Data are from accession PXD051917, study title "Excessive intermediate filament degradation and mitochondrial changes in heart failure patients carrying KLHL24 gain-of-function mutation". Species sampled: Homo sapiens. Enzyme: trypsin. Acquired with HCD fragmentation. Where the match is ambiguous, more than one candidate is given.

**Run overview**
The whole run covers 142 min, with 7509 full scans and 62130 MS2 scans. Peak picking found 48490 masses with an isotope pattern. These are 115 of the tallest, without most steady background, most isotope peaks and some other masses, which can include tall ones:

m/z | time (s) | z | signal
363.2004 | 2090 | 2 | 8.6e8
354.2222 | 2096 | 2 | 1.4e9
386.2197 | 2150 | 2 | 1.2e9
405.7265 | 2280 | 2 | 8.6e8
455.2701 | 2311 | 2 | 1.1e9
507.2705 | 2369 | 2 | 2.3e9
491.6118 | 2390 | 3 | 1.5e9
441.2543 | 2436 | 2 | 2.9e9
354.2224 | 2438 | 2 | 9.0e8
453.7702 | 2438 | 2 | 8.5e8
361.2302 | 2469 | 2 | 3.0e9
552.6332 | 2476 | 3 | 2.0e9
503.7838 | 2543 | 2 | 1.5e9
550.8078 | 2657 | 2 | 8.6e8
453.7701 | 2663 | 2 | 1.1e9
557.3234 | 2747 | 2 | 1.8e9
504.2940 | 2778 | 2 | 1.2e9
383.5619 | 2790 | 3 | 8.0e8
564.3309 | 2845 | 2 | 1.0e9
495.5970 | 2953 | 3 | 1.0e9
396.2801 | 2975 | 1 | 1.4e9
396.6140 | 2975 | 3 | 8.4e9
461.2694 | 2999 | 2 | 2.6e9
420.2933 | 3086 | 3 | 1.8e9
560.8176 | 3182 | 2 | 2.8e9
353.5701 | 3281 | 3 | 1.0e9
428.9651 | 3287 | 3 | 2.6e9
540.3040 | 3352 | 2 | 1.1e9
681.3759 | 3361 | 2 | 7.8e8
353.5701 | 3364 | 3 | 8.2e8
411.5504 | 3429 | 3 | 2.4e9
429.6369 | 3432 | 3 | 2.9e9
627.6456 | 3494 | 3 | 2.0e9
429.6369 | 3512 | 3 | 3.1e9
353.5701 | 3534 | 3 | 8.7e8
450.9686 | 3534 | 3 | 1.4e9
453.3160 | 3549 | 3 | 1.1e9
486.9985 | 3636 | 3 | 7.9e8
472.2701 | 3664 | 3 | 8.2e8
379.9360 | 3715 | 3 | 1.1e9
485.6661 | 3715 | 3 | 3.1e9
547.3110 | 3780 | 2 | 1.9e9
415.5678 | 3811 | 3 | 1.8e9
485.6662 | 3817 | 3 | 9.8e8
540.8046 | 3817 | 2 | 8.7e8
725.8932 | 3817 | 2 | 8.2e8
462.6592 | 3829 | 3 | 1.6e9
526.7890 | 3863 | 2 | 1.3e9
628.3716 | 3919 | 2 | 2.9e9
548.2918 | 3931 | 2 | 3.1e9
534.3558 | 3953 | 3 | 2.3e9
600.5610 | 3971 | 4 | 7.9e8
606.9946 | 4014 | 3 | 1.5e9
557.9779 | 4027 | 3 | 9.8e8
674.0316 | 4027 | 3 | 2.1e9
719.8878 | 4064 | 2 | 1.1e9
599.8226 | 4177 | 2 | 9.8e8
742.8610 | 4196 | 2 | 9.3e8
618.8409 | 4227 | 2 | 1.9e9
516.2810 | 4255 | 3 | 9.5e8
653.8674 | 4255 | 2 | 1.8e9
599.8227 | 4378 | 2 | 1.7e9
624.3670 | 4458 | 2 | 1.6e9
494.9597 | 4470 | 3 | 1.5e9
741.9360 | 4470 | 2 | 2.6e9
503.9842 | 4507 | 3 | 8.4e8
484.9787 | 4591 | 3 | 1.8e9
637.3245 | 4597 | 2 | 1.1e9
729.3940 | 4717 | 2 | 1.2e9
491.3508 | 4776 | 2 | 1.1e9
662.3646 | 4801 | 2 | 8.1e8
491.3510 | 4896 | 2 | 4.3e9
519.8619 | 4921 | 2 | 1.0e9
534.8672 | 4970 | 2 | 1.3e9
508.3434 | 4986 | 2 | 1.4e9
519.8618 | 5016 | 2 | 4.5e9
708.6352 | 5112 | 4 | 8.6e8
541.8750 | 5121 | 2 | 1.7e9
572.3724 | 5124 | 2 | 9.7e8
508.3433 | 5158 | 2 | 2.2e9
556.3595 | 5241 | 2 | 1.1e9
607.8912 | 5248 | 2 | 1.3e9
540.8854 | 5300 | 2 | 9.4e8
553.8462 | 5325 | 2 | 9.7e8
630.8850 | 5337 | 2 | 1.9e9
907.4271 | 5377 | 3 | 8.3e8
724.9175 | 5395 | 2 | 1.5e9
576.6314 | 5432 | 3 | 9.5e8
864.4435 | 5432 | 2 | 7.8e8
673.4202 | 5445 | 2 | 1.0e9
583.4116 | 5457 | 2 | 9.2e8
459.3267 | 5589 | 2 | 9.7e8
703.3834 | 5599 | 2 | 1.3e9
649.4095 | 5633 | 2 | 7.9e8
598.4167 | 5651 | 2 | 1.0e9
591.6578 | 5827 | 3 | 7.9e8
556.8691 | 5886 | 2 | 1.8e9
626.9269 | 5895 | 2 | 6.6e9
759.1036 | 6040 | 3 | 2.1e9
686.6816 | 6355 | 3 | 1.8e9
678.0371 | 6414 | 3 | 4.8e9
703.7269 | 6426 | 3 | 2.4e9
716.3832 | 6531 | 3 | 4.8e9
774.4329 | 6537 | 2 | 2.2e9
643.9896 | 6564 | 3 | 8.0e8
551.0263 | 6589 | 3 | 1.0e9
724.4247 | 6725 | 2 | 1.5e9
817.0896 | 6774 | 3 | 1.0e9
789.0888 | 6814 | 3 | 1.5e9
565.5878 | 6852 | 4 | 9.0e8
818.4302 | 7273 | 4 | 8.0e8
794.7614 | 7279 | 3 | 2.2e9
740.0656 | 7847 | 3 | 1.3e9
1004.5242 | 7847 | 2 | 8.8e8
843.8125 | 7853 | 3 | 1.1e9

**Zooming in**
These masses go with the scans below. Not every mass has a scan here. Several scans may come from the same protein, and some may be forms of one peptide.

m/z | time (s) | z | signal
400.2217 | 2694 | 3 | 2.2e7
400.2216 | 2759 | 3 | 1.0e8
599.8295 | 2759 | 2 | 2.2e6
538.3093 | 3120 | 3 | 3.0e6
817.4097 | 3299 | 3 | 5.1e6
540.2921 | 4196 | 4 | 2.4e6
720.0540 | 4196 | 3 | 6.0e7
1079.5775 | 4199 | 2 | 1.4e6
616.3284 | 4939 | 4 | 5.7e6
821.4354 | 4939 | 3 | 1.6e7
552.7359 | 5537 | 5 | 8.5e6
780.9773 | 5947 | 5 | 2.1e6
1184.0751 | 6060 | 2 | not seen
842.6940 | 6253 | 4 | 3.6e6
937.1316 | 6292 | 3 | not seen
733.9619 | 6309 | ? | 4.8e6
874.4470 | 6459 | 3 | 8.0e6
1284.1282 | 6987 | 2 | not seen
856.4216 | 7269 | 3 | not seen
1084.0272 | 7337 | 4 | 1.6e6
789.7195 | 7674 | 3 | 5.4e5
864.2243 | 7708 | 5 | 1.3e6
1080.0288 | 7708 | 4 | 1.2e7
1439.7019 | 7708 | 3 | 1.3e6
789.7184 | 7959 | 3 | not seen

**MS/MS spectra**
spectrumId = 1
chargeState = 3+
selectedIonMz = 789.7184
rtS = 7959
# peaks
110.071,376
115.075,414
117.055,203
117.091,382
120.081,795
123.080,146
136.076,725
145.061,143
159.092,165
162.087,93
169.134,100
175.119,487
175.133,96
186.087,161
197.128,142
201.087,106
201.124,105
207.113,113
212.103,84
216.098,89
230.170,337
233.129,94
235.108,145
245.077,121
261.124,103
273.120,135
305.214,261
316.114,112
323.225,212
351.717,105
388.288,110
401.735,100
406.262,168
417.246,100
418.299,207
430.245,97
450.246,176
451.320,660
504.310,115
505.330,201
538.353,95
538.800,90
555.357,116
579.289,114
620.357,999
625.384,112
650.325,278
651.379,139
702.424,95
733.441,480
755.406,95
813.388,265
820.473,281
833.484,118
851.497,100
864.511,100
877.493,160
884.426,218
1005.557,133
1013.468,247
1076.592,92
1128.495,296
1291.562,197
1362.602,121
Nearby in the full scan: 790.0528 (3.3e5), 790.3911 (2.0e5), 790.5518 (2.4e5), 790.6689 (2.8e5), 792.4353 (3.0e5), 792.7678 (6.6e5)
Assigned peaks:
| m/z | ion |
|---|---|
| 175.119 | y1 +R |
| 450.246 | y3 +FQ |
| 579.289 | y4 +E |
| 650.325 | y5 +A |
| 813.388 | y6 +Y |
| 884.426 | y7 +A |
| 1013.468 | y8 +E |
| 1128.495 | y9 +D |
| 1291.562 | y10 +Y |
| 1362.602 | y11 +A |
| 406.262 | b1 +[TMTpro]-T |
| 505.330 | b2 +V |
| 620.357 | b3 +D |
| 733.441 | b4 +L |
| 820.473 | b5 +S |
| 877.493 | b6 +G |
| 1005.557 | b7 +Q |
| 1076.592 | b8 +A |
| 145.061 | SG internal |
| 186.087 | GQ internal |
| 201.087 | EA internal |
| 201.124 | LS internal |
| 207.113 | AY-CO internal |
| 235.108 | AY internal |
| 245.077 | DE internal |
| 273.120 | SGQ internal |
| 316.114 | DEA internal |
| 120.081 | imm. F |
| 136.076 | imm. Y |
| 305.214 | whole tag |
Call: [TMTpro]-TVDLSGQAYDEAYAEFQR
Match confidence: 0.99

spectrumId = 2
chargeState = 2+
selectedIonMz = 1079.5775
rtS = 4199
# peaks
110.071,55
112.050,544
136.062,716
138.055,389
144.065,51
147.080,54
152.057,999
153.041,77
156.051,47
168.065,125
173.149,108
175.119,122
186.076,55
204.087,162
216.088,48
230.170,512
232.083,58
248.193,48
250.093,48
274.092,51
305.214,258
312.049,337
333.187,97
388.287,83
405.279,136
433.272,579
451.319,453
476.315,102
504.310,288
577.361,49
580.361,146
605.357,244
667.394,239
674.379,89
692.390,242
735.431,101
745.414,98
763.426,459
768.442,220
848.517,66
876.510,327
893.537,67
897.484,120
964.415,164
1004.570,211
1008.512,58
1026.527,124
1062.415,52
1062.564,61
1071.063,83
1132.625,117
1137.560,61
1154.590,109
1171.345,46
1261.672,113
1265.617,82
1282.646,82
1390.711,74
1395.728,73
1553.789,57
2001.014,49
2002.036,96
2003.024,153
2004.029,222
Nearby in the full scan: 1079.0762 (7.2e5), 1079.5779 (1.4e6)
Assigned peaks:
| m/z | ion |
|---|---|
| 451.319 | y1 +K[TMTpro] |
| 580.361 | y2 +E |
| 667.394 | y3 +S |
| 768.442 | y4 +T |
| 897.484 | y5 +E |
| 1026.527 | y6 +E |
| 1154.590 | y7 +Q |
| 1282.646 | y8 +Q |
| 1395.728 | y9 +L |
| 1553.789 | y11 +SA |
| 433.272 | b1 +[TMTpro]-Q |
| 504.310 | b2 +A |
| 605.357 | b3 +T |
| 692.390 | b4 +S |
| 763.426 | b5 +A |
| 876.510 | b6 +L |
| 1004.570 | b7 +Q |
| 1132.625 | b8 +Q |
| 1261.672 | b9 +E |
| 1390.711 | b10 +E |
| 1008.512 | y6-H2O |
| 1137.560 | y7-NH3 |
| 1265.617 | y8-NH3 |
| 674.379 | b4-H2O |
| 745.414 | b5-H2O |
| 405.279 | a1 |
| 476.315 | a2 |
| 577.361 | a3 |
| 735.431 | a5 |
| 848.517 | a6 |
| 1071.063 | prec-NH3++ |
| 305.214 | whole tag |
Call: [TMTpro]-QATSALQQEETSEK[TMTpro]
Match confidence: 0.99

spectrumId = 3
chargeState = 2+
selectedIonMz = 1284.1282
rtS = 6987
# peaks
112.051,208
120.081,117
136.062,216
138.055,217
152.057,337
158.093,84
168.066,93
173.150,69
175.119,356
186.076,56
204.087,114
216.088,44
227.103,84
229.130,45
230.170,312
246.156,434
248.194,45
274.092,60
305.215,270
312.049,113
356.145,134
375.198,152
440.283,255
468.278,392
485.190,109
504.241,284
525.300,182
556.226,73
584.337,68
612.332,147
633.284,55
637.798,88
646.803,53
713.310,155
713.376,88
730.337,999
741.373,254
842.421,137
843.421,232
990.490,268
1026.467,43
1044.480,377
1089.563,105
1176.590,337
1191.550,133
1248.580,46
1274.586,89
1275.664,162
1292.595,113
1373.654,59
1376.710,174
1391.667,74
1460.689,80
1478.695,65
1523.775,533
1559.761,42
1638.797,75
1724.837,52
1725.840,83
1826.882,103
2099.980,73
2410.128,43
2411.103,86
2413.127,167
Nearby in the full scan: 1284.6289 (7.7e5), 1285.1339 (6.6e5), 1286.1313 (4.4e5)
Assigned peaks:
| m/z | ion |
|---|---|
| 175.119 | y1 +R |
| 246.156 | y2 +A |
| 375.198 | y3 +E |
| 504.241 | y4 +E |
| 633.284 | y5 +E |
| 730.337 | y6 +P |
| 843.421 | y7 +I |
| 990.490 | y8 +F |
| 1089.563 | y9 +V |
| 1176.590 | y10 +S |
| 1275.664 | y11 +V |
| 1376.710 | y12 +T |
| 1523.775 | y13 +F |
| 1638.797 | y14 +D |
| 1725.840 | y15 +S |
| 1826.882 | y16 +T |
| 2099.980 | y19 +GSE |
| 468.278 | b1 +[TMTpro]-Y |
| 525.300 | b2 +G |
| 612.332 | b3 +S |
| 741.373 | b4 +E |
| 842.421 | b5 +T |
| 1044.480 | b7 +SD |
| 1191.550 | b8 +F |
| 1292.595 | b9 +T |
| 1391.667 | b10 +V |
| 1478.695 | b11 +S |
| 1724.837 | b13 +VF |
| 158.093 | y1-NH3 |
| 229.130 | y2-NH3 |
| 713.310 | y6-NH3 |
| 1026.467 | b7-H2O |
| 1274.586 | b9-H2O |
| 1373.654 | b10-H2O |
| 1460.689 | b11-H2O |
| 1559.761 | b12-H2O |
| 440.283 | a1 |
| 584.337 | a3 |
| 713.376 | a4 |
| 227.103 | PE internal |
| 356.145 | PEE internal |
| 485.190 | PEEE internal |
| 556.226 | PEEEA internal |
| 120.081 | imm. F |
| 305.215 | whole tag |
Call: [TMTpro]-YGSETSDFTVSVFIPEEEAR
Match confidence: 0.99

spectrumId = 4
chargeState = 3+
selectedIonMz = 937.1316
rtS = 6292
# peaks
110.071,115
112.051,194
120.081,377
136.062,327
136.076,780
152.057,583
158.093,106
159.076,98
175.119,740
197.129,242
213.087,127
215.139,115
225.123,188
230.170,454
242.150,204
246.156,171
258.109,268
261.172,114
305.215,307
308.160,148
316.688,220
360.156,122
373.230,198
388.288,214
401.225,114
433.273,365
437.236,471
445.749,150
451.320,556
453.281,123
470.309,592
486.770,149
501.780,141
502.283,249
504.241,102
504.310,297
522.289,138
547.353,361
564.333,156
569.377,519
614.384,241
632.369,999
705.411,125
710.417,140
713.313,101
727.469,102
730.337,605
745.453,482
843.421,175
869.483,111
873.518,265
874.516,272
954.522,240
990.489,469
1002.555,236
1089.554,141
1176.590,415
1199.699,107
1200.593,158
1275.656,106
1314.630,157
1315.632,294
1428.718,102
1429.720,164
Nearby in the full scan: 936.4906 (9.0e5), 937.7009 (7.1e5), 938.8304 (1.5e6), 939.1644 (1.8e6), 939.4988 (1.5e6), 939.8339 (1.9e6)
Compared with scan 3, the neutral mass is about 242.13 Da heavier. Shared peaks include scan 3's y2, y4, y6, y7, y8, y9, y10 and y11. Moved by the same mass: that scan's b1 to 710.417 (b3 here).
Assigned peaks:
| m/z | ion |
|---|---|
| 175.119 | y1 +R |
| 246.156 | y2 +A |
| 504.241 | y4 +EE |
| 730.337 | y6 +PE |
| 843.421 | y7 +I |
| 990.489 | y8 +F |
| 1089.554 | y9 +V |
| 1176.590 | y10 +S |
| 1275.656 | y11 +V |
| 547.353 | b2 +NK[TMTpro] |
| 710.417 | b3 +Y |
| 158.093 | y1-NH3 |
| 713.313 | y6-NH3 |
| 120.081 | imm. F |
| 136.076 | imm. Y |
| 305.215 | whole tag |
Call: NK[TMTpro]YGSETSDFTVSVFIPEEEAR
Match confidence: 0.99

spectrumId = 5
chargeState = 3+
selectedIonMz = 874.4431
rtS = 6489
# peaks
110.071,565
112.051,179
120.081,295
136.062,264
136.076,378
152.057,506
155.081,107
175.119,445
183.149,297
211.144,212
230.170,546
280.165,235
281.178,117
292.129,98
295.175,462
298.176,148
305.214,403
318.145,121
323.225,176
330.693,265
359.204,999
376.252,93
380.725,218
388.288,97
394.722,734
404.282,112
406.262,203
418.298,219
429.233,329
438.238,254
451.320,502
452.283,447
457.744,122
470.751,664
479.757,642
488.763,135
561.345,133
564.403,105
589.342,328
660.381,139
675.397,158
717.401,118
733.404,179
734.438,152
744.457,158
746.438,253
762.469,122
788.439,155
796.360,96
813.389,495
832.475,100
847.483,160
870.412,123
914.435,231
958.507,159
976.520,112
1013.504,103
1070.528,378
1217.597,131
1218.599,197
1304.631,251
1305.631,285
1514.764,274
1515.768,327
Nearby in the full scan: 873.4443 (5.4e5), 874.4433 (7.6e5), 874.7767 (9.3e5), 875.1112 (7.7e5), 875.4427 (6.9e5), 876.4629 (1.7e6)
Assigned peaks:
| m/z | ion |
|---|---|
| 175.119 | y1 +R |
| 813.389 | y7 |
| 914.435 | y8 +T |
| 1013.504 | y9 +V |
| 1070.528 | y10 +G |
| 1217.597 | y11 +F |
| 1304.631 | y12 +S |
| 1514.764 | y14 +PL |
| 452.283 | b1 +[TMTpro]-F |
| 589.342 | b2 +H |
| 295.175 | b2++ |
| 660.381 | b3 +A |
| 330.693 | b3++ |
| 717.401 | b4 +G |
| 359.204 | b4++ |
| 788.439 | b5 +A |
| 394.722 | b5++ |
| 438.238 | b6++ +S |
| 976.520 | b7 +T |
| 488.763 | b7++ |
| 796.360 | y7-NH3 |
| 429.233 | b6-H2O++ |
| 958.507 | b7-H2O |
| 479.757 | b7-H2O++ |
| 561.345 | a2 |
| 183.149 | PL-CO internal |
| 211.144 | PL internal |
| 280.165 | PLS-H2O internal |
| 292.129 | SFG internal |
| 298.176 | PLS internal |
| 318.145 | PYG internal |
| 110.071 | imm. H |
| 120.081 | imm. F |
| 136.076 | imm. Y |
| 305.214 | whole tag |
| 1218.599 | y11 isotope |
| 1305.631 | y12 isotope |
| 1515.768 | y14 isotope |
Call: [TMTpro]-FHAGASTMPLSFGVTPYGYASR
Match confidence: 0.99

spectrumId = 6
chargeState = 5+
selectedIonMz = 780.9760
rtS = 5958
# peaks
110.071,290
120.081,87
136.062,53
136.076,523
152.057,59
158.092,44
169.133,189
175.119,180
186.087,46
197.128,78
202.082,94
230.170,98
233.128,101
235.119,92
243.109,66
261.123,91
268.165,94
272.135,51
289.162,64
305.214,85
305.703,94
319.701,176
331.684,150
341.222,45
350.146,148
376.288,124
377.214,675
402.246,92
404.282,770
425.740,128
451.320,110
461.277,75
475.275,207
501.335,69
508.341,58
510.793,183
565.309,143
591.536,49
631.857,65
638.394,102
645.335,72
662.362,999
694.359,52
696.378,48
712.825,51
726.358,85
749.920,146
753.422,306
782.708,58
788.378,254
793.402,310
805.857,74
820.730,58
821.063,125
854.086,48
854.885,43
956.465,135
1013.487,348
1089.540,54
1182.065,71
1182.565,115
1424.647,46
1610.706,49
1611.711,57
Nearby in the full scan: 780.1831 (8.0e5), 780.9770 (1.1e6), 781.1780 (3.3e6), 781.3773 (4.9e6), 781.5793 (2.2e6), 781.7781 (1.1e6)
Assigned peaks:
| m/z | ion |
|---|---|
| 175.119 | y1 +R |
| 289.162 | y2 +N |
| 402.246 | y3 +L |
| 565.309 | y4 +Y |
| 662.362 | y5 +P |
| 331.684 | y5++ |
| 793.402 | y6 +M |
| 956.465 | y7 +Y |
| 1013.487 | y8 +G |
| 404.282 | b1 +[TMTpro]-V |
| 501.335 | b2 +P |
| 638.394 | b3 +H |
| 319.701 | b3++ |
| 753.422 | b4 +D |
| 377.214 | b4++ |
| 425.740 | b5++ +P |
| 475.275 | b6++ +V |
| 510.793 | b7++ +A |
| 631.857 | b9++ +LE |
| 696.378 | b10++ +E |
| 726.358 | b16+++ |
| 1182.065 | b18++ +EG |
| 788.378 | b18+++ |
| 820.730 | b19+++ +P |
| 158.092 | y1-NH3 |
| 272.135 | y2-NH3 |
| 645.335 | y5-NH3 |
| 376.288 | a1 |
| 169.133 | PV-CO internal |
| 186.087 | QG internal |
| 197.128 | PV internal |
| 202.082 | SN internal |
| 233.128 | PY-CO internal |
| 235.119 | PH internal |
| 243.109 | NQ internal |
| 261.123 | PY internal |
| 268.165 | PVA internal |
| 350.146 | PHD internal |
| 110.071 | imm. H |
| 120.081 | imm. F |
| 136.076 | imm. Y |
| 305.214 | whole tag |
| 821.063 | b19+++ isotope |
| 1182.565 | b18++ isotope |
Call: [TMTpro]-VPHDPVALEEHFRDDDEGPVSNQGYMPYLNR
Match confidence: 0.99

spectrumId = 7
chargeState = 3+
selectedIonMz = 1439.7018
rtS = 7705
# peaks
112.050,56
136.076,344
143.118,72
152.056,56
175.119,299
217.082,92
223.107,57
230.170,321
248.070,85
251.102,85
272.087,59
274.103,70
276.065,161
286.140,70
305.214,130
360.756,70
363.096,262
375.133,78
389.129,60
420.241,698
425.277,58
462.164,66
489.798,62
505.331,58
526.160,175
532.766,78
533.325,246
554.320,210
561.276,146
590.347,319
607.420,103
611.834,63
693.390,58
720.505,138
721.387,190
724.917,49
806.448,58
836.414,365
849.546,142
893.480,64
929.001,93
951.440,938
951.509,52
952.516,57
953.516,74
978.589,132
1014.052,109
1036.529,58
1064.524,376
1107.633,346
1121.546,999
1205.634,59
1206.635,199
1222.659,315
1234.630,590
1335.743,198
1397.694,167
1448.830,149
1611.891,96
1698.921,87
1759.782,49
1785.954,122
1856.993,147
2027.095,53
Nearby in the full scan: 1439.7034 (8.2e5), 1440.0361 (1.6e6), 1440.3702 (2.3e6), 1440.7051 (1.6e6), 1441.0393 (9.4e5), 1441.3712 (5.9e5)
Assigned peaks:
| m/z | ion |
|---|---|
| 175.119 | y1 +R |
| 607.420 | y2 +K[TMTpro] |
| 720.505 | y3 +L |
| 360.756 | y3++ |
| 849.546 | y4 +E |
| 425.277 | y4++ |
| 978.589 | y5 +E |
| 489.798 | y5++ |
| 1107.633 | y6 +E |
| 554.320 | y6++ |
| 1222.659 | y7 +D |
| 611.834 | y7++ |
| 1335.743 | y8 +I |
| 1448.830 | y9 +L |
| 724.917 | y9++ |
| 1611.891 | y10 +Y |
| 806.448 | y10++ |
| 1698.921 | y11 +S |
| 1785.954 | y12 +S |
| 893.480 | y12++ |
| 1856.993 | y13 +A |
| 929.001 | y13++ |
| 2027.095 | y15 +GI |
| 1014.052 | y15++ |
| 420.241 | b1 +[TMTpro]-D |
| 533.325 | b2 +L |
| 590.347 | b3 +G |
| 721.387 | b4 +M |
| 836.414 | b5 +D |
| 951.440 | b6 +D |
| 1064.524 | b7 +L |
| 1121.546 | b8 +G |
| 1234.630 | b9 +I |
| 1397.694 | b10 +Y |
| 1759.782 | b13 +SC[Carbamidomethyl]D |
| 1205.634 | y7-NH3 |
| 505.331 | a2 |
| 693.390 | a4 |
| 1036.529 | a7 |
| 1206.635 | a9 |
| 217.082 | TD internal |
| 223.107 | YS-CO internal |
| 248.070 | SC[Carbamidomethyl] internal |
| 251.102 | YS internal |
| 274.103 | TDG internal |
| 276.065 | C[Carbamidomethyl]D internal |
| 286.140 | DLG internal |
| 363.096 | SC[Carbamidomethyl]D internal |
| 375.133 | C[Carbamidomethyl]DV internal |
| 389.129 | DTDG internal |
| 462.164 | SC[Carbamidomethyl]DV internal |
| 526.160 | YSC[Carbamidomethyl]D internal |
| 136.076 | imm. Y |
| 305.214 | whole tag |
Call: [TMTpro]-DLGMDDLGIYSC[Carbamidomethyl]DVTDTDGIASSYLIDEEELK[TMTpro]R
Match confidence: 0.99

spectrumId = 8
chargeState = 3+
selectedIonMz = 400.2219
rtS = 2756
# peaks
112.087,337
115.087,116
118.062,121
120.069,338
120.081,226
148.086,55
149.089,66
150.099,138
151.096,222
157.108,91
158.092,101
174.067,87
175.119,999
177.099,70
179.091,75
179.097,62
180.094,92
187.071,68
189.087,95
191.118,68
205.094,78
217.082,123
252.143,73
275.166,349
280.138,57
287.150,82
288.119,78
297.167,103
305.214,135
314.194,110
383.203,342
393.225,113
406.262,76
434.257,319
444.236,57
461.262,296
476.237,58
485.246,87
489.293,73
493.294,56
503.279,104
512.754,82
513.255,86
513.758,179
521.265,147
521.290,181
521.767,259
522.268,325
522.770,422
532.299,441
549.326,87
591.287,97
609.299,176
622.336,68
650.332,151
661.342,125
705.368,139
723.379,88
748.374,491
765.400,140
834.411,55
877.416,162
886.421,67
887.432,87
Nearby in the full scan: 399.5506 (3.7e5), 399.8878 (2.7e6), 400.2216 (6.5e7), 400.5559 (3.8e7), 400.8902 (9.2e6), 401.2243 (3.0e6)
Assigned peaks:
| m/z | ion |
|---|---|
| 175.119 | y1 +R |
| 549.326 | y4 +AFR |
| 275.166 | y4++ |
| 765.400 | y6 +SE |
| 383.203 | y6++ |
| 434.257 | b1 +[TMTpro]-E |
| 521.290 | b2 +S |
| 650.332 | b3 +E |
| 157.108 | y1-H2O |
| 158.092 | y1-NH3 |
| 314.194 | y2-NH3 |
| 461.262 | y3-NH3 |
| 532.299 | y4-NH3 |
| 661.342 | y5-NH3 |
| 748.374 | y6-NH3 |
| 503.279 | b2-H2O |
| 406.262 | a1 |
| 493.294 | a2 |
| 622.336 | a3 |
| 189.087 | SE-CO internal |
| 217.082 | SE internal |
| 288.119 | SEA internal |
| 112.087 | imm. R-NH3 |
| 120.081 | imm. F |
| 305.214 | whole tag |
Call: [TMTpro]-ESEAFRR
Match confidence: 0.98

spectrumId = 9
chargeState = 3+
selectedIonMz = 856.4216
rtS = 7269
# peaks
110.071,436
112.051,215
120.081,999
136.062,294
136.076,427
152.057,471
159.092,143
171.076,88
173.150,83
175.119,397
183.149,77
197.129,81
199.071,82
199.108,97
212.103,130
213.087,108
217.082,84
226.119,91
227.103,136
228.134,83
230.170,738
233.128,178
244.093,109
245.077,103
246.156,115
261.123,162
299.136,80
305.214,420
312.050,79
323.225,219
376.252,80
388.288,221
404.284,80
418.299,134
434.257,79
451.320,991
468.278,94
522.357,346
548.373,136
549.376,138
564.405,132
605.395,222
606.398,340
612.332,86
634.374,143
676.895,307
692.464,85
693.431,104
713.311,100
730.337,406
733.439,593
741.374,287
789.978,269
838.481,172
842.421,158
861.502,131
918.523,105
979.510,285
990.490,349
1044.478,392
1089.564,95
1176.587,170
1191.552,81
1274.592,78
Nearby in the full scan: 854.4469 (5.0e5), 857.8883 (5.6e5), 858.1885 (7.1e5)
The same neutral mass as scan 3, at another charge, but 5 min later. The peaks in common include scan 3's b7, b8, y1, y2, y6, y8, y9 and y10.
Assigned peaks:
| m/z | ion |
|---|---|
| 175.119 | y1 +R |
| 246.156 | y2 +A |
| 730.337 | y6 |
| 990.490 | y8 +FI |
| 1089.564 | y9 +V |
| 1176.587 | y10 +S |
| 468.278 | b1 +[TMTpro]-Y |
| 612.332 | b3 +GS |
| 741.374 | b4 +E |
| 842.421 | b5 +T |
| 1044.478 | b7 +SD |
| 1191.552 | b8 +F |
| 713.311 | y6-NH3 |
| 1274.592 | b9-H2O |
| 120.081 | imm. F |
| 136.076 | imm. Y |
| 305.214 | whole tag |
Call: [TMTpro]-YGSETSDFTVSVFIPEEEAR
Match confidence: 0.99

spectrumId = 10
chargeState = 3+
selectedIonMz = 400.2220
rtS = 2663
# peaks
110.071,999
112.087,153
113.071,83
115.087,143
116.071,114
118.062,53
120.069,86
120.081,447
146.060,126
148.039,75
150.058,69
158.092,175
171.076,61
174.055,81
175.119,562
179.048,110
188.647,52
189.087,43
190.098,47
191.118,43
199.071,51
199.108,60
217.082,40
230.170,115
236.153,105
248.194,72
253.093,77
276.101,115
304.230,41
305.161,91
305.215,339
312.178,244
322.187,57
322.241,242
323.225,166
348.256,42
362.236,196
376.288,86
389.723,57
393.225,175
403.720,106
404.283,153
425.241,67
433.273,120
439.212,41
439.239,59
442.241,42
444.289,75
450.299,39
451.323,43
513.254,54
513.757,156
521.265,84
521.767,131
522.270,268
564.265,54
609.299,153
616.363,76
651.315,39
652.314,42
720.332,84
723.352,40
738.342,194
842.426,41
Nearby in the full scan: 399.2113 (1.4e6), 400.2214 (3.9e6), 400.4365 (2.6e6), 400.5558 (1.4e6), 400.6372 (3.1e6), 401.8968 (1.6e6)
Assigned peaks:
| m/z | ion |
|---|---|
| 175.119 | y1 +R |
| 322.187 | y2 +F |
| 393.225 | y3 +A |
| 522.270 | y4 +E |
| 609.299 | y5 +S |
| 738.342 | y6 +E |
| 403.720 | b4++ |
| 439.239 | b5++ +A |
| 158.092 | y1-NH3 |
| 305.161 | y2-NH3 |
| 720.332 | y6-H2O |
| 112.087 | imm. R-NH3 |
| 120.081 | imm. F |
| 305.215 | whole tag |
Call: [TMTpro]-RESEAFR
Match confidence: 0.99

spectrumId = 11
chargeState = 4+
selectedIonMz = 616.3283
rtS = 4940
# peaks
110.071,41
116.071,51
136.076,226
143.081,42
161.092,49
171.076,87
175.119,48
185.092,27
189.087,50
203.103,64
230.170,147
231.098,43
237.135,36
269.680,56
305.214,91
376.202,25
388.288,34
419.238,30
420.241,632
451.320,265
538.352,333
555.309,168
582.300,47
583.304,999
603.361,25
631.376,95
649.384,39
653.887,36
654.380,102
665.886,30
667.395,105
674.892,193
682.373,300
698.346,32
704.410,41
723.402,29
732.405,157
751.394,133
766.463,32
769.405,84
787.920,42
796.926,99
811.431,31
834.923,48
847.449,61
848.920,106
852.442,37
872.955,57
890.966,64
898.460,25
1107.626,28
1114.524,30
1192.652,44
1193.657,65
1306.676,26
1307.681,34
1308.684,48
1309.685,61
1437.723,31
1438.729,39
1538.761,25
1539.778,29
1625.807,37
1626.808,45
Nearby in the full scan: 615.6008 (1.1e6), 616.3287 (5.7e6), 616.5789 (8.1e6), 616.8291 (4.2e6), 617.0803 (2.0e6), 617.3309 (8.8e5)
Assigned peaks:
| m/z | ion |
|---|---|
| 451.320 | y1 +K[TMTpro] |
| 538.352 | y2 +S |
| 269.680 | y2++ |
| 667.395 | y3 +E |
| 766.463 | y4 +V |
| 631.376 | y8++ |
| 674.892 | y9++ +S |
| 732.405 | y10++ +D |
| 796.926 | y11++ +E |
| 847.449 | y12++ +T |
| 890.966 | y13++ +S |
| 420.241 | b1 +[TMTpro]-D |
| 583.304 | b2 +Y |
| 682.373 | b3 +V |
| 769.405 | b4 +S |
| 1114.524 | b7 +TED |
| 848.920 | b12++ |
| 898.460 | b13++ +V |
| 649.384 | y3-H2O |
| 665.886 | y9-H2O++ |
| 723.402 | y10-H2O++ |
| 787.920 | y11-H2O++ |
| 751.394 | b4-H2O |
| 852.442 | b5-H2O |
| 555.309 | a2 |
| 654.380 | a3 |
| 161.092 | ST-CO internal |
| 171.076 | ST-H2O internal |
| 185.092 | SP internal |
| 189.087 | ST internal |
| 203.103 | TE-CO internal |
| 231.098 | TE internal |
| 136.076 | imm. Y |
| 305.214 | whole tag |
Call: [TMTpro]-DYVSTEDSPRLEVESK[TMTpro]
Match confidence: 0.99

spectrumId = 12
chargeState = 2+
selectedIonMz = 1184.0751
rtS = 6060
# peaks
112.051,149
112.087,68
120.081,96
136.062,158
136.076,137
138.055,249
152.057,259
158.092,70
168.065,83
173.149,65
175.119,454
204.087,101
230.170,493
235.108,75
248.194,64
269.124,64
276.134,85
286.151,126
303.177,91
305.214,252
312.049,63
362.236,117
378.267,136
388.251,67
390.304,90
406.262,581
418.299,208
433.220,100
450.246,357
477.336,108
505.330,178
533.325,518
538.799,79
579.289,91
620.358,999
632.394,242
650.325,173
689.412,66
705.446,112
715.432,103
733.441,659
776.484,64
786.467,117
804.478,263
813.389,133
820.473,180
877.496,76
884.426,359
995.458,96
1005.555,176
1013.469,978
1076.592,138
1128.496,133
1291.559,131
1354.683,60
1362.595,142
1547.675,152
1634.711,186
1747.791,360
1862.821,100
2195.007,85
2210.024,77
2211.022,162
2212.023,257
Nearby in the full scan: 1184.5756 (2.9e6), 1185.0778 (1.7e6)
Same neutral mass as scan 1, in a different charge state, but 32 min earlier. Shared peaks include scan 1's y4, y5, y6, y7, y8, y9, y10 and y11.
Assigned peaks:
| m/z | ion |
|---|---|
| 175.119 | y1 +R |
| 303.177 | y2 +Q |
| 450.246 | y3 +F |
| 579.289 | y4 +E |
| 650.325 | y5 +A |
| 813.389 | y6 +Y |
| 884.426 | y7 +A |
| 1013.469 | y8 +E |
| 1128.496 | y9 +D |
| 1291.559 | y10 +Y |
| 1362.595 | y11 +A |
| 1547.675 | y13 +GQ |
| 1634.711 | y14 +S |
| 1747.791 | y15 +L |
| 1862.821 | y16 +D |
| 406.262 | b1 +[TMTpro]-T |
| 505.330 | b2 +V |
| 620.358 | b3 +D |
| 733.441 | b4 +L |
| 820.473 | b5 +S |
| 877.496 | b6 +G |
| 1005.555 | b7 +Q |
| 1076.592 | b8 +A |
| 1354.683 | b10 +YD |
| 158.092 | y1-NH3 |
| 286.151 | y2-NH3 |
| 433.220 | y3-NH3 |
| 995.458 | y8-H2O |
| 715.432 | b4-H2O |
| 378.267 | a1 |
| 477.336 | a2 |
| 705.446 | a4 |
| 235.108 | AY internal |
| 276.134 | FQ internal |
| 112.087 | imm. R-NH3 |
| 120.081 | imm. F |
| 136.076 | imm. Y |
| 305.214 | whole tag |
Call: [TMTpro]-TVDLSGQAYDEAYAEFQR
Match confidence: 0.99

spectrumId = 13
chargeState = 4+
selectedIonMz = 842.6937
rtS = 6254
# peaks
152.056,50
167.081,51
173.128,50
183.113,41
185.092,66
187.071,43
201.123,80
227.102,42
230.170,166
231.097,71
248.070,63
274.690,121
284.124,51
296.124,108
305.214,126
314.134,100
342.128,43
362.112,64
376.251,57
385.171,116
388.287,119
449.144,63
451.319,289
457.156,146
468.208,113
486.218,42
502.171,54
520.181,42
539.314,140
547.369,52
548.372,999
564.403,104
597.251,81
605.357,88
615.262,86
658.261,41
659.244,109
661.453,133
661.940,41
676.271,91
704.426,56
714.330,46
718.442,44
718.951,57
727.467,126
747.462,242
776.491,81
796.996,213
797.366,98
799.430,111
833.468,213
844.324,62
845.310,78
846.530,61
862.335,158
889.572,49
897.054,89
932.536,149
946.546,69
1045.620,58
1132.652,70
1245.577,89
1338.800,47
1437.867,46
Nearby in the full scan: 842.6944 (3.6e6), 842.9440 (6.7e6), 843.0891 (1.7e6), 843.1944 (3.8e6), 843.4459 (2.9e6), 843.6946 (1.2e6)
Assigned peaks:
| m/z | ion |
|---|---|
| 451.319 | y1 +K[TMTpro] |
| 548.372 | y2 +P |
| 274.690 | y2++ |
| 661.453 | y3 +I |
| 889.572 | y5 +LD |
| 718.951 | y7++ +DK[TMTpro] |
| 747.462 | y8++ +G |
| 796.996 | y9++ +V |
| 846.530 | y10++ +V |
| 897.054 | y11++ +T |
| 248.070 | b2 +C[Carbamidomethyl]S |
| 362.112 | b3 +N |
| 449.144 | b4 +S |
| 520.181 | b5 +A |
| 676.271 | b7 +GV |
| 862.335 | b9 +GE |
| 502.171 | b5-H2O |
| 658.261 | b7-H2O |
| 659.244 | b7-NH3 |
| 844.324 | b9-H2O |
| 845.310 | b9-NH3 |
| 167.081 | PS-H2O internal |
| 173.128 | VT-CO internal |
| 183.113 | VT-H2O internal |
| 185.092 | PS internal |
| 187.071 | GE internal |
| 201.123 | VT internal |
| 227.102 | EP internal |
| 231.097 | TE internal |
| 284.124 | GEP internal |
| 296.124 | EPS-H2O internal |
| 314.134 | EPS internal |
| 385.171 | PSEA internal |
| 486.218 | PSEAT internal |
| 605.357 | GDK[TMTpro] internal |
| 615.262 | PSEATE internal |
| 704.426 | VGDK[TMTpro] internal |
| 718.442 | GDK[TMTpro]L internal |
| 305.214 | whole tag |
Call: C[Carbamidomethyl]SNSAGVGEPSEATEVTVVGDK[TMTpro]LDIPK[TMTpro]
Match confidence: 0.99

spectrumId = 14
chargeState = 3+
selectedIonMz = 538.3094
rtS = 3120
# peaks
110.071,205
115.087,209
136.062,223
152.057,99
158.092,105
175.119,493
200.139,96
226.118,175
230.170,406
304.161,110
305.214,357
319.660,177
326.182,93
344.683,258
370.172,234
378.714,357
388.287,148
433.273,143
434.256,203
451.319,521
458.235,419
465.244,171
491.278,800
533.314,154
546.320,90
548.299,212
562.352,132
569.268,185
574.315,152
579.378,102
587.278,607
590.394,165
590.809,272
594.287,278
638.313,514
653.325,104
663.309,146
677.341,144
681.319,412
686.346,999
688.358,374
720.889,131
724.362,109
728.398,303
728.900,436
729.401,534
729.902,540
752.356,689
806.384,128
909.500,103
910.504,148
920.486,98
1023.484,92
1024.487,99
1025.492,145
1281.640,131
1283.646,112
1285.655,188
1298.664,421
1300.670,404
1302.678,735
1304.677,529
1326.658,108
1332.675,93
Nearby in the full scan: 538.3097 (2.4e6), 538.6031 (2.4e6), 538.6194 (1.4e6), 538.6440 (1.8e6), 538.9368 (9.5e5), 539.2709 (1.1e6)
Assigned peaks:
| m/z | ion |
|---|---|
| 451.319 | y1 +K[TMTpro] |
| 533.314 | y6++ |
| 433.273 | b1 +[TMTpro]-Q |
| 548.299 | b2 +D |
| 677.341 | b3 +E |
| 806.384 | b4 +E |
| 590.394 | y2-NH3 |
| 305.214 | whole tag |
Call: [TMTpro]-QDEETVRK[TMTpro]
Match confidence: 0.90

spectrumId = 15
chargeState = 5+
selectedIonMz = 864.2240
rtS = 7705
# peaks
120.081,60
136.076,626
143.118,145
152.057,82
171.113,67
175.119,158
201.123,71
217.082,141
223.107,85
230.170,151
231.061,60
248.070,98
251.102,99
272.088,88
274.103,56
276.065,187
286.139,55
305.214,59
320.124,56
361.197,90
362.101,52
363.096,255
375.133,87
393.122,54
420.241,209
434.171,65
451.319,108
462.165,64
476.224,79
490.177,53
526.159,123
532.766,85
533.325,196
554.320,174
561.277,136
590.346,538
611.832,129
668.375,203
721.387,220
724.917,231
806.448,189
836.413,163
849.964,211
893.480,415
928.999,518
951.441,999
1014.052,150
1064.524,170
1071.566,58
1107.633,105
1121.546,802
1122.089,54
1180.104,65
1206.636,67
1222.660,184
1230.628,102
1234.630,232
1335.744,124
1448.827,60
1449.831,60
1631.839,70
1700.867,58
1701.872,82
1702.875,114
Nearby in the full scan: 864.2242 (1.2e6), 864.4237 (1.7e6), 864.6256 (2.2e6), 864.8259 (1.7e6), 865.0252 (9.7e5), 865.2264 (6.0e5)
The same neutral mass as scan 7, at another charge and at about the same time. Shared peaks include that scan's y7++, y8, y9, y9++, y10++, y12++, y13++ and y15++.
Assigned peaks:
| m/z | ion |
|---|---|
| 175.119 | y1 +R |
| 1107.633 | y6 |
| 554.320 | y6++ |
| 1222.660 | y7 +D |
| 611.832 | y7++ |
| 1335.744 | y8 +I |
| 668.375 | y8++ |
| 1448.827 | y9 +L |
| 724.917 | y9++ |
| 806.448 | y10++ +Y |
| 849.964 | y11++ +S |
| 893.480 | y12++ +S |
| 928.999 | y13++ +A |
| 1014.052 | y15++ +GI |
| 1071.566 | y16++ +D |
| 1122.089 | y17++ +T |
| 420.241 | b1 +[TMTpro]-D |
| 533.325 | b2 +L |
| 590.346 | b3 +G |
| 721.387 | b4 +M |
| 836.413 | b5 +D |
| 951.441 | b6 +D |
| 1064.524 | b7 +L |
| 1121.546 | b8 +G |
| 1234.630 | b9 +I |
| 1206.636 | a9 |
| 143.118 | LG-CO internal |
| 171.113 | LG internal |
| 201.123 | VT internal |
| 217.082 | TD internal |
| 223.107 | YS-CO internal |
| 231.061 | DD internal |
| 248.070 | SC[Carbamidomethyl] internal |
| 251.102 | YS internal |
| 274.103 | TDG internal |
| 276.065 | C[Carbamidomethyl]D internal |
| 286.139 | DLG internal |
| 362.101 | MDD internal |
| 363.096 | SC[Carbamidomethyl]D internal |
| 375.133 | C[Carbamidomethyl]DV internal |
| 462.165 | SC[Carbamidomethyl]DV internal |
| 526.159 | YSC[Carbamidomethyl]D internal |
| 136.076 | imm. Y |
| 305.214 | whole tag |
| 1449.831 | y9 isotope |
Call: [TMTpro]-DLGMDDLGIYSC[Carbamidomethyl]DVTDTDGIASSYLIDEEELK[TMTpro]R
Match confidence: 0.99

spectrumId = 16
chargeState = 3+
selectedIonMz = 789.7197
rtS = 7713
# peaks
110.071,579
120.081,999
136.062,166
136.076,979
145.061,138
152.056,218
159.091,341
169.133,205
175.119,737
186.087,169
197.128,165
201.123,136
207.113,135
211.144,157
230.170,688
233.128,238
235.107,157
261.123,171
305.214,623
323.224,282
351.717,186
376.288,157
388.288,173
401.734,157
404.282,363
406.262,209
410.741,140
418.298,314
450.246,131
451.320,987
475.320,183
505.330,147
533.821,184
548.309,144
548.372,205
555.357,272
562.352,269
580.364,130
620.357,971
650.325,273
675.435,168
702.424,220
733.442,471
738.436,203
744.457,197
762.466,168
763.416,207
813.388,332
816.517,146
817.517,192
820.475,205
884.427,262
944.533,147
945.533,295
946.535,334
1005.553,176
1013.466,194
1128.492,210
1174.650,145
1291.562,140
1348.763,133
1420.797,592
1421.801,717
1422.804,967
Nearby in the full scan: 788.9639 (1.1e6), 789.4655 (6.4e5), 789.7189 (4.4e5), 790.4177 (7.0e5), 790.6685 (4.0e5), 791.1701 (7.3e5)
Same neutral mass as scan 12, in a different charge state, but 28 min later. The peaks in common include scan 12's y1, y3, y5, y6, y7, y8, y9 and y10.
Assigned peaks:
| m/z | ion |
|---|---|
| 175.119 | y1 +R |
| 450.246 | y3 +FQ |
| 650.325 | y5 +AE |
| 813.388 | y6 +Y |
| 884.427 | y7 +A |
| 1013.466 | y8 +E |
| 1128.492 | y9 +D |
| 1291.562 | y10 +Y |
| 406.262 | b1 +[TMTpro]-T |
| 505.330 | b2 +V |
| 620.357 | b3 +D |
| 733.442 | b4 +L |
| 820.475 | b5 +S |
| 1005.553 | b7 +GQ |
| 120.081 | imm. F |
| 136.076 | imm. Y |
| 305.214 | whole tag |
Call: [TMTpro]-TVDLSGQAYDEAYAEFQR
Match confidence: 0.99

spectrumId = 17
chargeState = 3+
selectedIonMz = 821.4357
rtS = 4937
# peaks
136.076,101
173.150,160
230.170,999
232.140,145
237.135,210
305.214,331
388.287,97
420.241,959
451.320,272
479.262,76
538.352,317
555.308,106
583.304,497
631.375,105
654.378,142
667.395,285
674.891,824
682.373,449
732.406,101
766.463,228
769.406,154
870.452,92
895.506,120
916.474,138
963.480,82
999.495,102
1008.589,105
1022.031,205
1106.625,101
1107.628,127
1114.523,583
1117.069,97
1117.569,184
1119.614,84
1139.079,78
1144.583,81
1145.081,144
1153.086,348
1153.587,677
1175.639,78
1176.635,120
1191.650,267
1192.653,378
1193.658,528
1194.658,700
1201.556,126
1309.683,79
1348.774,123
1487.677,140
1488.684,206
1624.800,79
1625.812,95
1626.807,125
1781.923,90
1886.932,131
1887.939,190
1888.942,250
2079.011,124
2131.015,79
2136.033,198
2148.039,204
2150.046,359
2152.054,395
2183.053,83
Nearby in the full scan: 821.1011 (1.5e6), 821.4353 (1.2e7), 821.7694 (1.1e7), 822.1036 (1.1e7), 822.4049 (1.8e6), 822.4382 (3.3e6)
The same neutral mass as scan 11, at another charge and at about the same time. Recurring here: scan 11's b7, y1, y2, y3, y4, y8++, y9++ and y10++.
Assigned peaks:
| m/z | ion |
|---|---|
| 451.320 | y1 +K[TMTpro] |
| 538.352 | y2 +S |
| 667.395 | y3 +E |
| 766.463 | y4 +V |
| 895.506 | y5 +E |
| 1008.589 | y6 +L |
| 631.375 | y8++ +PR |
| 1348.774 | y9 +S |
| 674.891 | y9++ |
| 732.406 | y10++ +D |
| 1022.031 | y15++ |
| 420.241 | b1 +[TMTpro]-D |
| 583.304 | b2 +Y |
| 682.373 | b3 +V |
| 769.406 | b4 +S |
| 870.452 | b5 +T |
| 999.495 | b6 +E |
| 1114.523 | b7 +D |
| 1201.556 | b8 +S |
| 555.308 | a2 |
| 654.378 | a3 |
| 136.076 | imm. Y |
| 305.214 | whole tag |
Call: [TMTpro]-DYVSTEDSPRLEVESK[TMTpro]
Match confidence: 0.99

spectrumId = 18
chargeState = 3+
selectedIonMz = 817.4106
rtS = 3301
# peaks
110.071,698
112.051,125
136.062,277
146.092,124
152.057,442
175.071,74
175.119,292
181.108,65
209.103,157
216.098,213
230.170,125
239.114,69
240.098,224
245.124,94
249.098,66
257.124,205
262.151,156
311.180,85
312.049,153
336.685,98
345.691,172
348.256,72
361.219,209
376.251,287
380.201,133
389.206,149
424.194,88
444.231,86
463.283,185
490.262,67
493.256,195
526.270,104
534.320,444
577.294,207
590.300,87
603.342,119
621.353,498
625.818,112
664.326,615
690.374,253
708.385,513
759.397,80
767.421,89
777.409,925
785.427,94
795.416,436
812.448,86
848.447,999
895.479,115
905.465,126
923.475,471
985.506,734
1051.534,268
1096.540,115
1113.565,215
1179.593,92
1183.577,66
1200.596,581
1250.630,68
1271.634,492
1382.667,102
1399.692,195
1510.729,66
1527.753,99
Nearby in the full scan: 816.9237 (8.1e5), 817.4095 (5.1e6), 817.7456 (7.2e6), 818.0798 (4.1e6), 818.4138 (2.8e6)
Assigned peaks:
| m/z | ion |
|---|---|
| 175.119 | y1 +R |
| 262.151 | y2 +S |
| 361.219 | y3 +V |
| 490.262 | y4 +E |
| 577.294 | y5 +S |
| 664.326 | y6 +S |
| 777.409 | y7 +L |
| 389.206 | y7++ |
| 848.447 | y8 +A |
| 985.506 | y9 +H |
| 493.256 | y9++ |
| 1113.565 | y10 +Q |
| 1200.596 | y11 +S |
| 1271.634 | y12 +A |
| 1399.692 | y13 +Q |
| 1527.753 | y14 +Q |
| 376.251 | b1 +[TMTpro]-A |
| 463.283 | b2 +S |
| 534.320 | b3 +A |
| 621.353 | b4 +S |
| 708.385 | b5 +S |
| 795.416 | b6 +S |
| 923.475 | b7 +Q |
| 1051.534 | b8 +Q |
| 1179.593 | b9 +Q |
| 1250.630 | b10 +A |
| 245.124 | y2-NH3 |
| 759.397 | y7-H2O |
| 380.201 | y7-H2O++ |
| 1096.540 | y10-NH3 |
| 1183.577 | y11-NH3 |
| 1382.667 | y13-NH3 |
| 1510.729 | y14-NH3 |
| 603.342 | b4-H2O |
| 690.374 | b5-H2O |
| 905.465 | b7-H2O |
| 348.256 | a1 |
| 767.421 | a6 |
| 895.479 | a7 |
| 175.071 | SS internal |
| 181.108 | HA-CO internal |
| 209.103 | HA internal |
| 216.098 | SQ internal |
| 257.124 | QQ internal |
| 424.194 | ASQH internal |
| 110.071 | imm. H |
Call: [TMTpro]-ASASSSQQQASQHALSSEVSR
Match confidence: 0.99

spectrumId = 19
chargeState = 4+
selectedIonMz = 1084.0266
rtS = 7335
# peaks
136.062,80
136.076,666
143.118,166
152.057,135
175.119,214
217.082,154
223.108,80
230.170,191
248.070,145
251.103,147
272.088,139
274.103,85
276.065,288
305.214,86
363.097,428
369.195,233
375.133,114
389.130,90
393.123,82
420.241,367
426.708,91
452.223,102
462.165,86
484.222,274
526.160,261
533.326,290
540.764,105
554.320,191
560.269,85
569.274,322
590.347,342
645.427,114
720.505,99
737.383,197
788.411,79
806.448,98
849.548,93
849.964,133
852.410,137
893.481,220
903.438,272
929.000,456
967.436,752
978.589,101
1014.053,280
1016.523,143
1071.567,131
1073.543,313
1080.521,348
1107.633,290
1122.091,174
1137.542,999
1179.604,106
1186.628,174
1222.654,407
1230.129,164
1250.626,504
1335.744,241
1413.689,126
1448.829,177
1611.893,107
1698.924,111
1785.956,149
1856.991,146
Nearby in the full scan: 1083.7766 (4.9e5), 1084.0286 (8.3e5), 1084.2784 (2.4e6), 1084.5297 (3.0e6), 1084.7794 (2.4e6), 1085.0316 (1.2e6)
Compared with scan 15, this peptide measures about 15.99 Da heavier. The peaks in common include that scan's y9, y10++, y11++, y12++, y13++, y15++, y16++ and y17++. Shifted by that mass: scan 15's b4 to 737.383, b5 to 852.410, b6 to 967.436, b7 to 1080.521, b8 to 1137.542.
Assigned peaks:
| m/z | ion |
|---|---|
| 175.119 | y1 +R |
| 720.505 | y3 +LK[TMTpro] |
| 849.548 | y4 +E |
| 978.589 | y5 +E |
| 1107.633 | y6 +E |
| 554.320 | y6++ |
| 1222.654 | y7 +D |
| 1335.744 | y8 +I |
| 1448.829 | y9 +L |
| 1611.893 | y10 +Y |
| 806.448 | y10++ |
| 1698.924 | y11 +S |
| 849.964 | y11++ |
| 1785.956 | y12 +S |
| 893.481 | y12++ |
| 1856.991 | y13 +A |
| 929.000 | y13++ |
| 1014.053 | y15++ +GI |
| 1071.567 | y16++ +D |
| 1122.091 | y17++ +T |
| 1179.604 | y18++ +D |
| 1230.129 | y19++ +T |
| 420.241 | b1 +[TMTpro]-D |
| 533.326 | b2 +L |
| 590.347 | b3 +G |
| 737.383 | b4 +M[Oxidation] |
| 852.410 | b5 +D |
| 967.436 | b6 +D |
| 1080.521 | b7 +L |
| 1137.542 | b8 +G |
| 1250.626 | b9 +I |
| 1413.689 | b10 +Y |
| 788.411 | b5-CH4SO |
| 903.438 | b6-CH4SO |
| 1016.523 | b7-CH4SO |
| 1073.543 | b8-CH4SO |
| 1186.628 | b9-CH4SO |
| 217.082 | TD internal |
| 223.108 | YS-CO internal |
| 248.070 | SC[Carbamidomethyl] internal |
| 251.103 | YS internal |
| 274.103 | TDG internal |
| 276.065 | C[Carbamidomethyl]D internal |
| 363.097 | SC[Carbamidomethyl]D internal |
| 375.133 | C[Carbamidomethyl]DV internal |
| 389.130 | DTDG internal |
| 462.165 | SC[Carbamidomethyl]DV internal |
| 526.160 | YSC[Carbamidomethyl]D internal |
| 136.076 | imm. Y |
| 305.214 | whole tag |
Call: [TMTpro]-DLGM[Oxidation]DDLGIYSC[Carbamidomethyl]DVTDTDGIASSYLIDEEELK[TMTpro]R
Match confidence: 0.99

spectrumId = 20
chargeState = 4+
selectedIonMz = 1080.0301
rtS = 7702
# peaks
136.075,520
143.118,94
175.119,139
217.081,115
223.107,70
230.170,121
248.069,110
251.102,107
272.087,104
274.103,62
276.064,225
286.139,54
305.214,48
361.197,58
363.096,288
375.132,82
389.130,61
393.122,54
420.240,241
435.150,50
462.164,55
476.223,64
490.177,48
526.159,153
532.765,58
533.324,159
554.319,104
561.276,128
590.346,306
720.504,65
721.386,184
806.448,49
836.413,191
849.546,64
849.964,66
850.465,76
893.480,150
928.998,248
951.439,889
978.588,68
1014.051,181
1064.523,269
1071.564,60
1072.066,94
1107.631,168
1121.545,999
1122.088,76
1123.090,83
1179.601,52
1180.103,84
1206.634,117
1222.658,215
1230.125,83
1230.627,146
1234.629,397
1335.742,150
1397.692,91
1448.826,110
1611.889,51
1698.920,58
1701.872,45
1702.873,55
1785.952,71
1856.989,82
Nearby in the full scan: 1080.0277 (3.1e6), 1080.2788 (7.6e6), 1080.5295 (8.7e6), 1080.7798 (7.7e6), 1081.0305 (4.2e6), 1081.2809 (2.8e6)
The same neutral mass as scan 15, at another charge and at about the same time. Recurring here: scan 15's y9, y10++, y11++, y12++, y13++, y15++, y16++ and y17++.
Assigned peaks:
| m/z | ion |
|---|---|
| 175.119 | y1 +R |
| 720.504 | y3 +LK[TMTpro] |
| 849.546 | y4 +E |
| 978.588 | y5 +E |
| 1107.631 | y6 +E |
| 554.319 | y6++ |
| 1222.658 | y7 +D |
| 1335.742 | y8 +I |
| 1448.826 | y9 +L |
| 1611.889 | y10 +Y |
| 806.448 | y10++ |
| 1698.920 | y11 +S |
| 849.964 | y11++ |
| 1785.952 | y12 +S |
| 893.480 | y12++ |
| 1856.989 | y13 +A |
| 928.998 | y13++ |
| 1014.051 | y15++ +GI |
| 1071.564 | y16++ +D |
| 1122.088 | y17++ +T |
| 1179.601 | y18++ +D |
| 1230.125 | y19++ +T |
| 420.240 | b1 +[TMTpro]-D |
| 533.324 | b2 +L |
| 590.346 | b3 +G |
| 721.386 | b4 +M |
| 836.413 | b5 +D |
| 951.439 | b6 +D |
| 1064.523 | b7 +L |
| 1121.545 | b8 +G |
| 1234.629 | b9 +I |
| 1397.692 | b10 +Y |
| 1206.634 | a9 |
| 217.081 | TD internal |
| 223.107 | YS-CO internal |
| 248.069 | SC[Carbamidomethyl] internal |
| 251.102 | YS internal |
| 274.103 | TDG internal |
| 276.064 | C[Carbamidomethyl]D internal |
| 286.139 | DLG internal |
| 363.096 | SC[Carbamidomethyl]D internal |
| 375.132 | C[Carbamidomethyl]DV internal |
| 389.130 | DTDG internal |
| 462.164 | SC[Carbamidomethyl]DV internal |
| 526.159 | YSC[Carbamidomethyl]D internal |
| 136.075 | imm. Y |
| 305.214 | whole tag |
| 850.465 | y11++ isotope |
| 1072.066 | y16++ isotope |
| 1180.103 | y18++ isotope |
| 1230.627 | y19++ isotope |
Call: [TMTpro]-DLGMDDLGIYSC[Carbamidomethyl]DVTDTDGIASSYLIDEEELK[TMTpro]R
Match confidence: 0.99

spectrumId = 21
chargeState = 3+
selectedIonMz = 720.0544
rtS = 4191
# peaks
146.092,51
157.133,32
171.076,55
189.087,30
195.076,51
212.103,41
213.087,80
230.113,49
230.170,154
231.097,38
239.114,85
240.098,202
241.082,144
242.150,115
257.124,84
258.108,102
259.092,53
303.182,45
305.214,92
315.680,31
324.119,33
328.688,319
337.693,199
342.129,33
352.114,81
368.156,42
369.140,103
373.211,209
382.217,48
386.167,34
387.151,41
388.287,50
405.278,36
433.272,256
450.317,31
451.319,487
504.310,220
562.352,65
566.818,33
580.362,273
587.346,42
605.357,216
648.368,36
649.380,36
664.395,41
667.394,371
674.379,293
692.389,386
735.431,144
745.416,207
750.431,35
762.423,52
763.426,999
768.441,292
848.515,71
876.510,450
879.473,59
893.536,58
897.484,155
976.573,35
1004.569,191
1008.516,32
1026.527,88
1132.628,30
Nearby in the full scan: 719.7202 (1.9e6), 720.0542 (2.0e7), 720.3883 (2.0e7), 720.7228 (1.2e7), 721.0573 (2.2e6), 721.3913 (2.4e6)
The same neutral mass as scan 2, at another charge and at about the same time. Recurring here: that scan's b7, b8, y1, y2, y3, y4, y5 and y6.
Assigned peaks:
| m/z | ion |
|---|---|
| 451.319 | y1 +K[TMTpro] |
| 580.362 | y2 +E |
| 667.394 | y3 +S |
| 768.441 | y4 +T |
| 897.484 | y5 +E |
| 1026.527 | y6 +E |
| 433.272 | b1 +[TMTpro]-Q |
| 504.310 | b2 +A |
| 605.357 | b3 +T |
| 692.389 | b4 +S |
| 763.426 | b5 +A |
| 876.510 | b6 +L |
| 1004.569 | b7 +Q |
| 1132.628 | b8 +Q |
| 562.352 | y2-H2O |
| 649.380 | y3-H2O |
| 750.431 | y4-H2O |
| 879.473 | y5-H2O |
| 1008.516 | y6-H2O |
| 587.346 | b3-H2O |
| 674.379 | b4-H2O |
| 745.416 | b5-H2O |
| 405.278 | a1 |
| 664.395 | a4 |
| 735.431 | a5 |
| 848.515 | a6 |
| 976.573 | a7 |
| 171.076 | TS-H2O internal |
| 189.087 | TS internal |
| 213.087 | ET-H2O internal |
| 230.113 | QE-CO internal |
| 231.097 | ET internal |
| 240.098 | QE-H2O internal |
| 241.082 | EE-H2O internal |
| 242.150 | LQ internal |
| 257.124 | QQ internal |
| 258.108 | QE internal |
| 259.092 | EE internal |
| 368.156 | QQE-H2O internal |
| 369.140 | QEE-H2O internal |
| 386.167 | QQE internal |
| 387.151 | QEE internal |
| 305.214 | whole tag |
Call: [TMTpro]-QATSALQQEETSEK[TMTpro]
Match confidence: 0.99

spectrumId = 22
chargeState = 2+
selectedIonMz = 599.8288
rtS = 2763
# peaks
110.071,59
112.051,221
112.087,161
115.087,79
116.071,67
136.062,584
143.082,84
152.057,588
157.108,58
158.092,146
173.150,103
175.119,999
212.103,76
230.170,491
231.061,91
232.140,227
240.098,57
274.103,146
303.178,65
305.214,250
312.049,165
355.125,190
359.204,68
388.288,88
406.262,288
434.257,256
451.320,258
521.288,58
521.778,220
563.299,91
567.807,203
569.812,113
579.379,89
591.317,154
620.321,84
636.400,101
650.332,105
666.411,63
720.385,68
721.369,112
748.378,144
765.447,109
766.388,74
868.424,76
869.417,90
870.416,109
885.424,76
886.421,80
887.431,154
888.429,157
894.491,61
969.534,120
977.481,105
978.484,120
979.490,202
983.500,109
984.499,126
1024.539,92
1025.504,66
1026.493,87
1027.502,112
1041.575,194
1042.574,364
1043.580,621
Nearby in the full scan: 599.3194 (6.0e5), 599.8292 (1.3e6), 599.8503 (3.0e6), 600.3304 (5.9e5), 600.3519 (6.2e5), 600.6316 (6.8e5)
Same neutral mass as scan 8, in a different charge state and at about the same time. Recurring here: that scan's b1, b2, b3 and y1.
Assigned peaks:
| m/z | ion |
|---|---|
| 175.119 | y1 +R |
| 434.257 | b1 +[TMTpro]-E |
| 521.288 | b2 +S |
| 650.332 | b3 +E |
| 721.369 | b4 +A |
| 1024.539 | b6 +FR |
| 157.108 | y1-H2O |
| 158.092 | y1-NH3 |
| 748.378 | y6-NH3 |
| 406.262 | a1 |
| 591.317 | prec-NH3++ |
| 112.087 | imm. R-NH3 |
| 305.214 | whole tag |
Call: [TMTpro]-ESEAFRR
Match confidence: 0.98

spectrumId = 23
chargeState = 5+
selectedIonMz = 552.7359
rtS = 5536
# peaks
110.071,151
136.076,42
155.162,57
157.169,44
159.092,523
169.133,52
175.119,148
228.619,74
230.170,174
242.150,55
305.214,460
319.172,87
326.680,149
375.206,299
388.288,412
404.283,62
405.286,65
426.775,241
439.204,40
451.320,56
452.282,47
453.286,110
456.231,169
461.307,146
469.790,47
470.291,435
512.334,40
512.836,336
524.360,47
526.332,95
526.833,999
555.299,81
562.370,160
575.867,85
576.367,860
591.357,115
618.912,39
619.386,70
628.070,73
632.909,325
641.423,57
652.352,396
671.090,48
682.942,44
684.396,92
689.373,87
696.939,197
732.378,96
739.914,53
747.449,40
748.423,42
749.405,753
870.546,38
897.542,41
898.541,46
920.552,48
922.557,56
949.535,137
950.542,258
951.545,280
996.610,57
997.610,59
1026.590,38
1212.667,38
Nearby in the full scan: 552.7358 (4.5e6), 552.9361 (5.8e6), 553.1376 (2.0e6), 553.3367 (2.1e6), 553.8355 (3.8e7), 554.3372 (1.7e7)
Assigned peaks:
| m/z | ion |
|---|---|
| 175.119 | y1 +R |
| 319.172 | y3 +SG |
| 456.231 | y4 +H |
| 228.619 | y4++ |
| 555.299 | y5 +V |
| 652.352 | y6 +P |
| 326.680 | y6++ |
| 749.405 | y7 +P |
| 375.206 | y7++ |
| 591.357 | y8++ +K[TMTpro] |
| 684.396 | y9++ +W |
| 748.423 | y10++ +Q |
| 426.775 | b2++ +[TMTpro]-K[TMTpro]D |
| 470.291 | b3++ +S |
| 526.833 | b4++ +L |
| 576.367 | b5++ +V |
| 632.909 | b6++ +L |
| 696.939 | b7++ +Q |
| 671.090 | b9+++ +WK[TMTpro] |
| 439.204 | y4-NH3 |
| 732.378 | y7-NH3 |
| 739.914 | y10-NH3++ |
| 922.557 | b3-NH3 |
| 997.610 | b9-NH3++ |
| 920.552 | prec+++ |
| 242.150 | LQ internal |
| 619.386 | WK[TMTpro] internal |
| 747.449 | QWK[TMTpro] internal |
| 110.071 | imm. H |
| 159.092 | imm. W |
| 305.214 | whole tag |
Call: [TMTpro]-K[TMTpro]DSLVLQWK[TMTpro]PPVHSGR
Match confidence: 0.99

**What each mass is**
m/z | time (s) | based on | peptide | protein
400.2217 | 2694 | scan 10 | [TMTpro]-RESEAFR | MYOM1
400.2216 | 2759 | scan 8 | [TMTpro]-ESEAFRR | MYOM1
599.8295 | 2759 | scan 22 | [TMTpro]-ESEAFRR | MYOM1
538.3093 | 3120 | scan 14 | [TMTpro]-QDEETVRK[TMTpro] | SWAP70
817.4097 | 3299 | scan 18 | [TMTpro]-ASASSSQQQASQHALSSEVSR | MYOM1
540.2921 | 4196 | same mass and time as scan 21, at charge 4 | [TMTpro]-QATSALQQEETSEK[TMTpro] | MYOM1
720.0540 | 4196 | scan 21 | [TMTpro]-QATSALQQEETSEK[TMTpro] | MYOM1
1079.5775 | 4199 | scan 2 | [TMTpro]-QATSALQQEETSEK[TMTpro] | MYOM1
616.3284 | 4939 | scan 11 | [TMTpro]-DYVSTEDSPRLEVESK[TMTpro] | MYOM1
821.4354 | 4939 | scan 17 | [TMTpro]-DYVSTEDSPRLEVESK[TMTpro] | MYOM1
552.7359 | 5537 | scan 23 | [TMTpro]-K[TMTpro]DSLVLQWK[TMTpro]PPVHSGR | MYOM1
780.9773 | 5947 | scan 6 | [TMTpro]-VPHDPVALEEHFRDDDEGPVSNQGYMPYLNR | SWAP70
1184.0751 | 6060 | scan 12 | [TMTpro]-TVDLSGQAYDEAYAEFQR | MYOM1
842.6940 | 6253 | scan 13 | C[Carbamidomethyl]SNSAGVGEPSEATEVTVVGDK[TMTpro]LDIPK[TMTpro] | MYOM1
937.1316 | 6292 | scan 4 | NK[TMTpro]YGSETSDFTVSVFIPEEEAR | MYOM1
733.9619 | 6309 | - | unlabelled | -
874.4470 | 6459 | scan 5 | [TMTpro]-FHAGASTMPLSFGVTPYGYASR | MYOM1
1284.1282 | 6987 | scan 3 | [TMTpro]-YGSETSDFTVSVFIPEEEAR | MYOM1
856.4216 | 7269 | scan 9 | [TMTpro]-YGSETSDFTVSVFIPEEEAR | MYOM1
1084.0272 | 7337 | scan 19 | [TMTpro]-DLGM[Oxidation]DDLGIYSC[Carbamidomethyl]DVTDTDGIASSYLIDEEELK[TMTpro]R | MYOM1
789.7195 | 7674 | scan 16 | [TMTpro]-TVDLSGQAYDEAYAEFQR | MYOM1
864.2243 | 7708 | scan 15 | [TMTpro]-DLGMDDLGIYSC[Carbamidomethyl]DVTDTDGIASSYLIDEEELK[TMTpro]R | MYOM1
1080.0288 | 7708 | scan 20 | [TMTpro]-DLGMDDLGIYSC[Carbamidomethyl]DVTDTDGIASSYLIDEEELK[TMTpro]R | MYOM1
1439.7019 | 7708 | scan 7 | [TMTpro]-DLGMDDLGIYSC[Carbamidomethyl]DVTDTDGIASSYLIDEEELK[TMTpro]R | MYOM1
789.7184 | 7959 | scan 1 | [TMTpro]-TVDLSGQAYDEAYAEFQR | MYOM1

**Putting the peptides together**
- Scans 1, 2, 3, 4, 5, 7, 8, 9, 10, 11, 12, 13, 15, 16, 17, 18, 19, 20, 21, 22 and 23: 12 peptides of Myomesin-1 (MYOM1, P52179). These scans cover residues 56-84, 225-238, 381-402, 714-740, 1052-1067, 1174-1189, 1199-1231, 1543-1560 and 1650-1671 of its 1685 residues.
- Scans 6 and 14: 2 peptides of Switch-associated protein 70 (SWAP70, Q9UH65). These scans cover residues 45-75 and 441-448 of its 585 residues.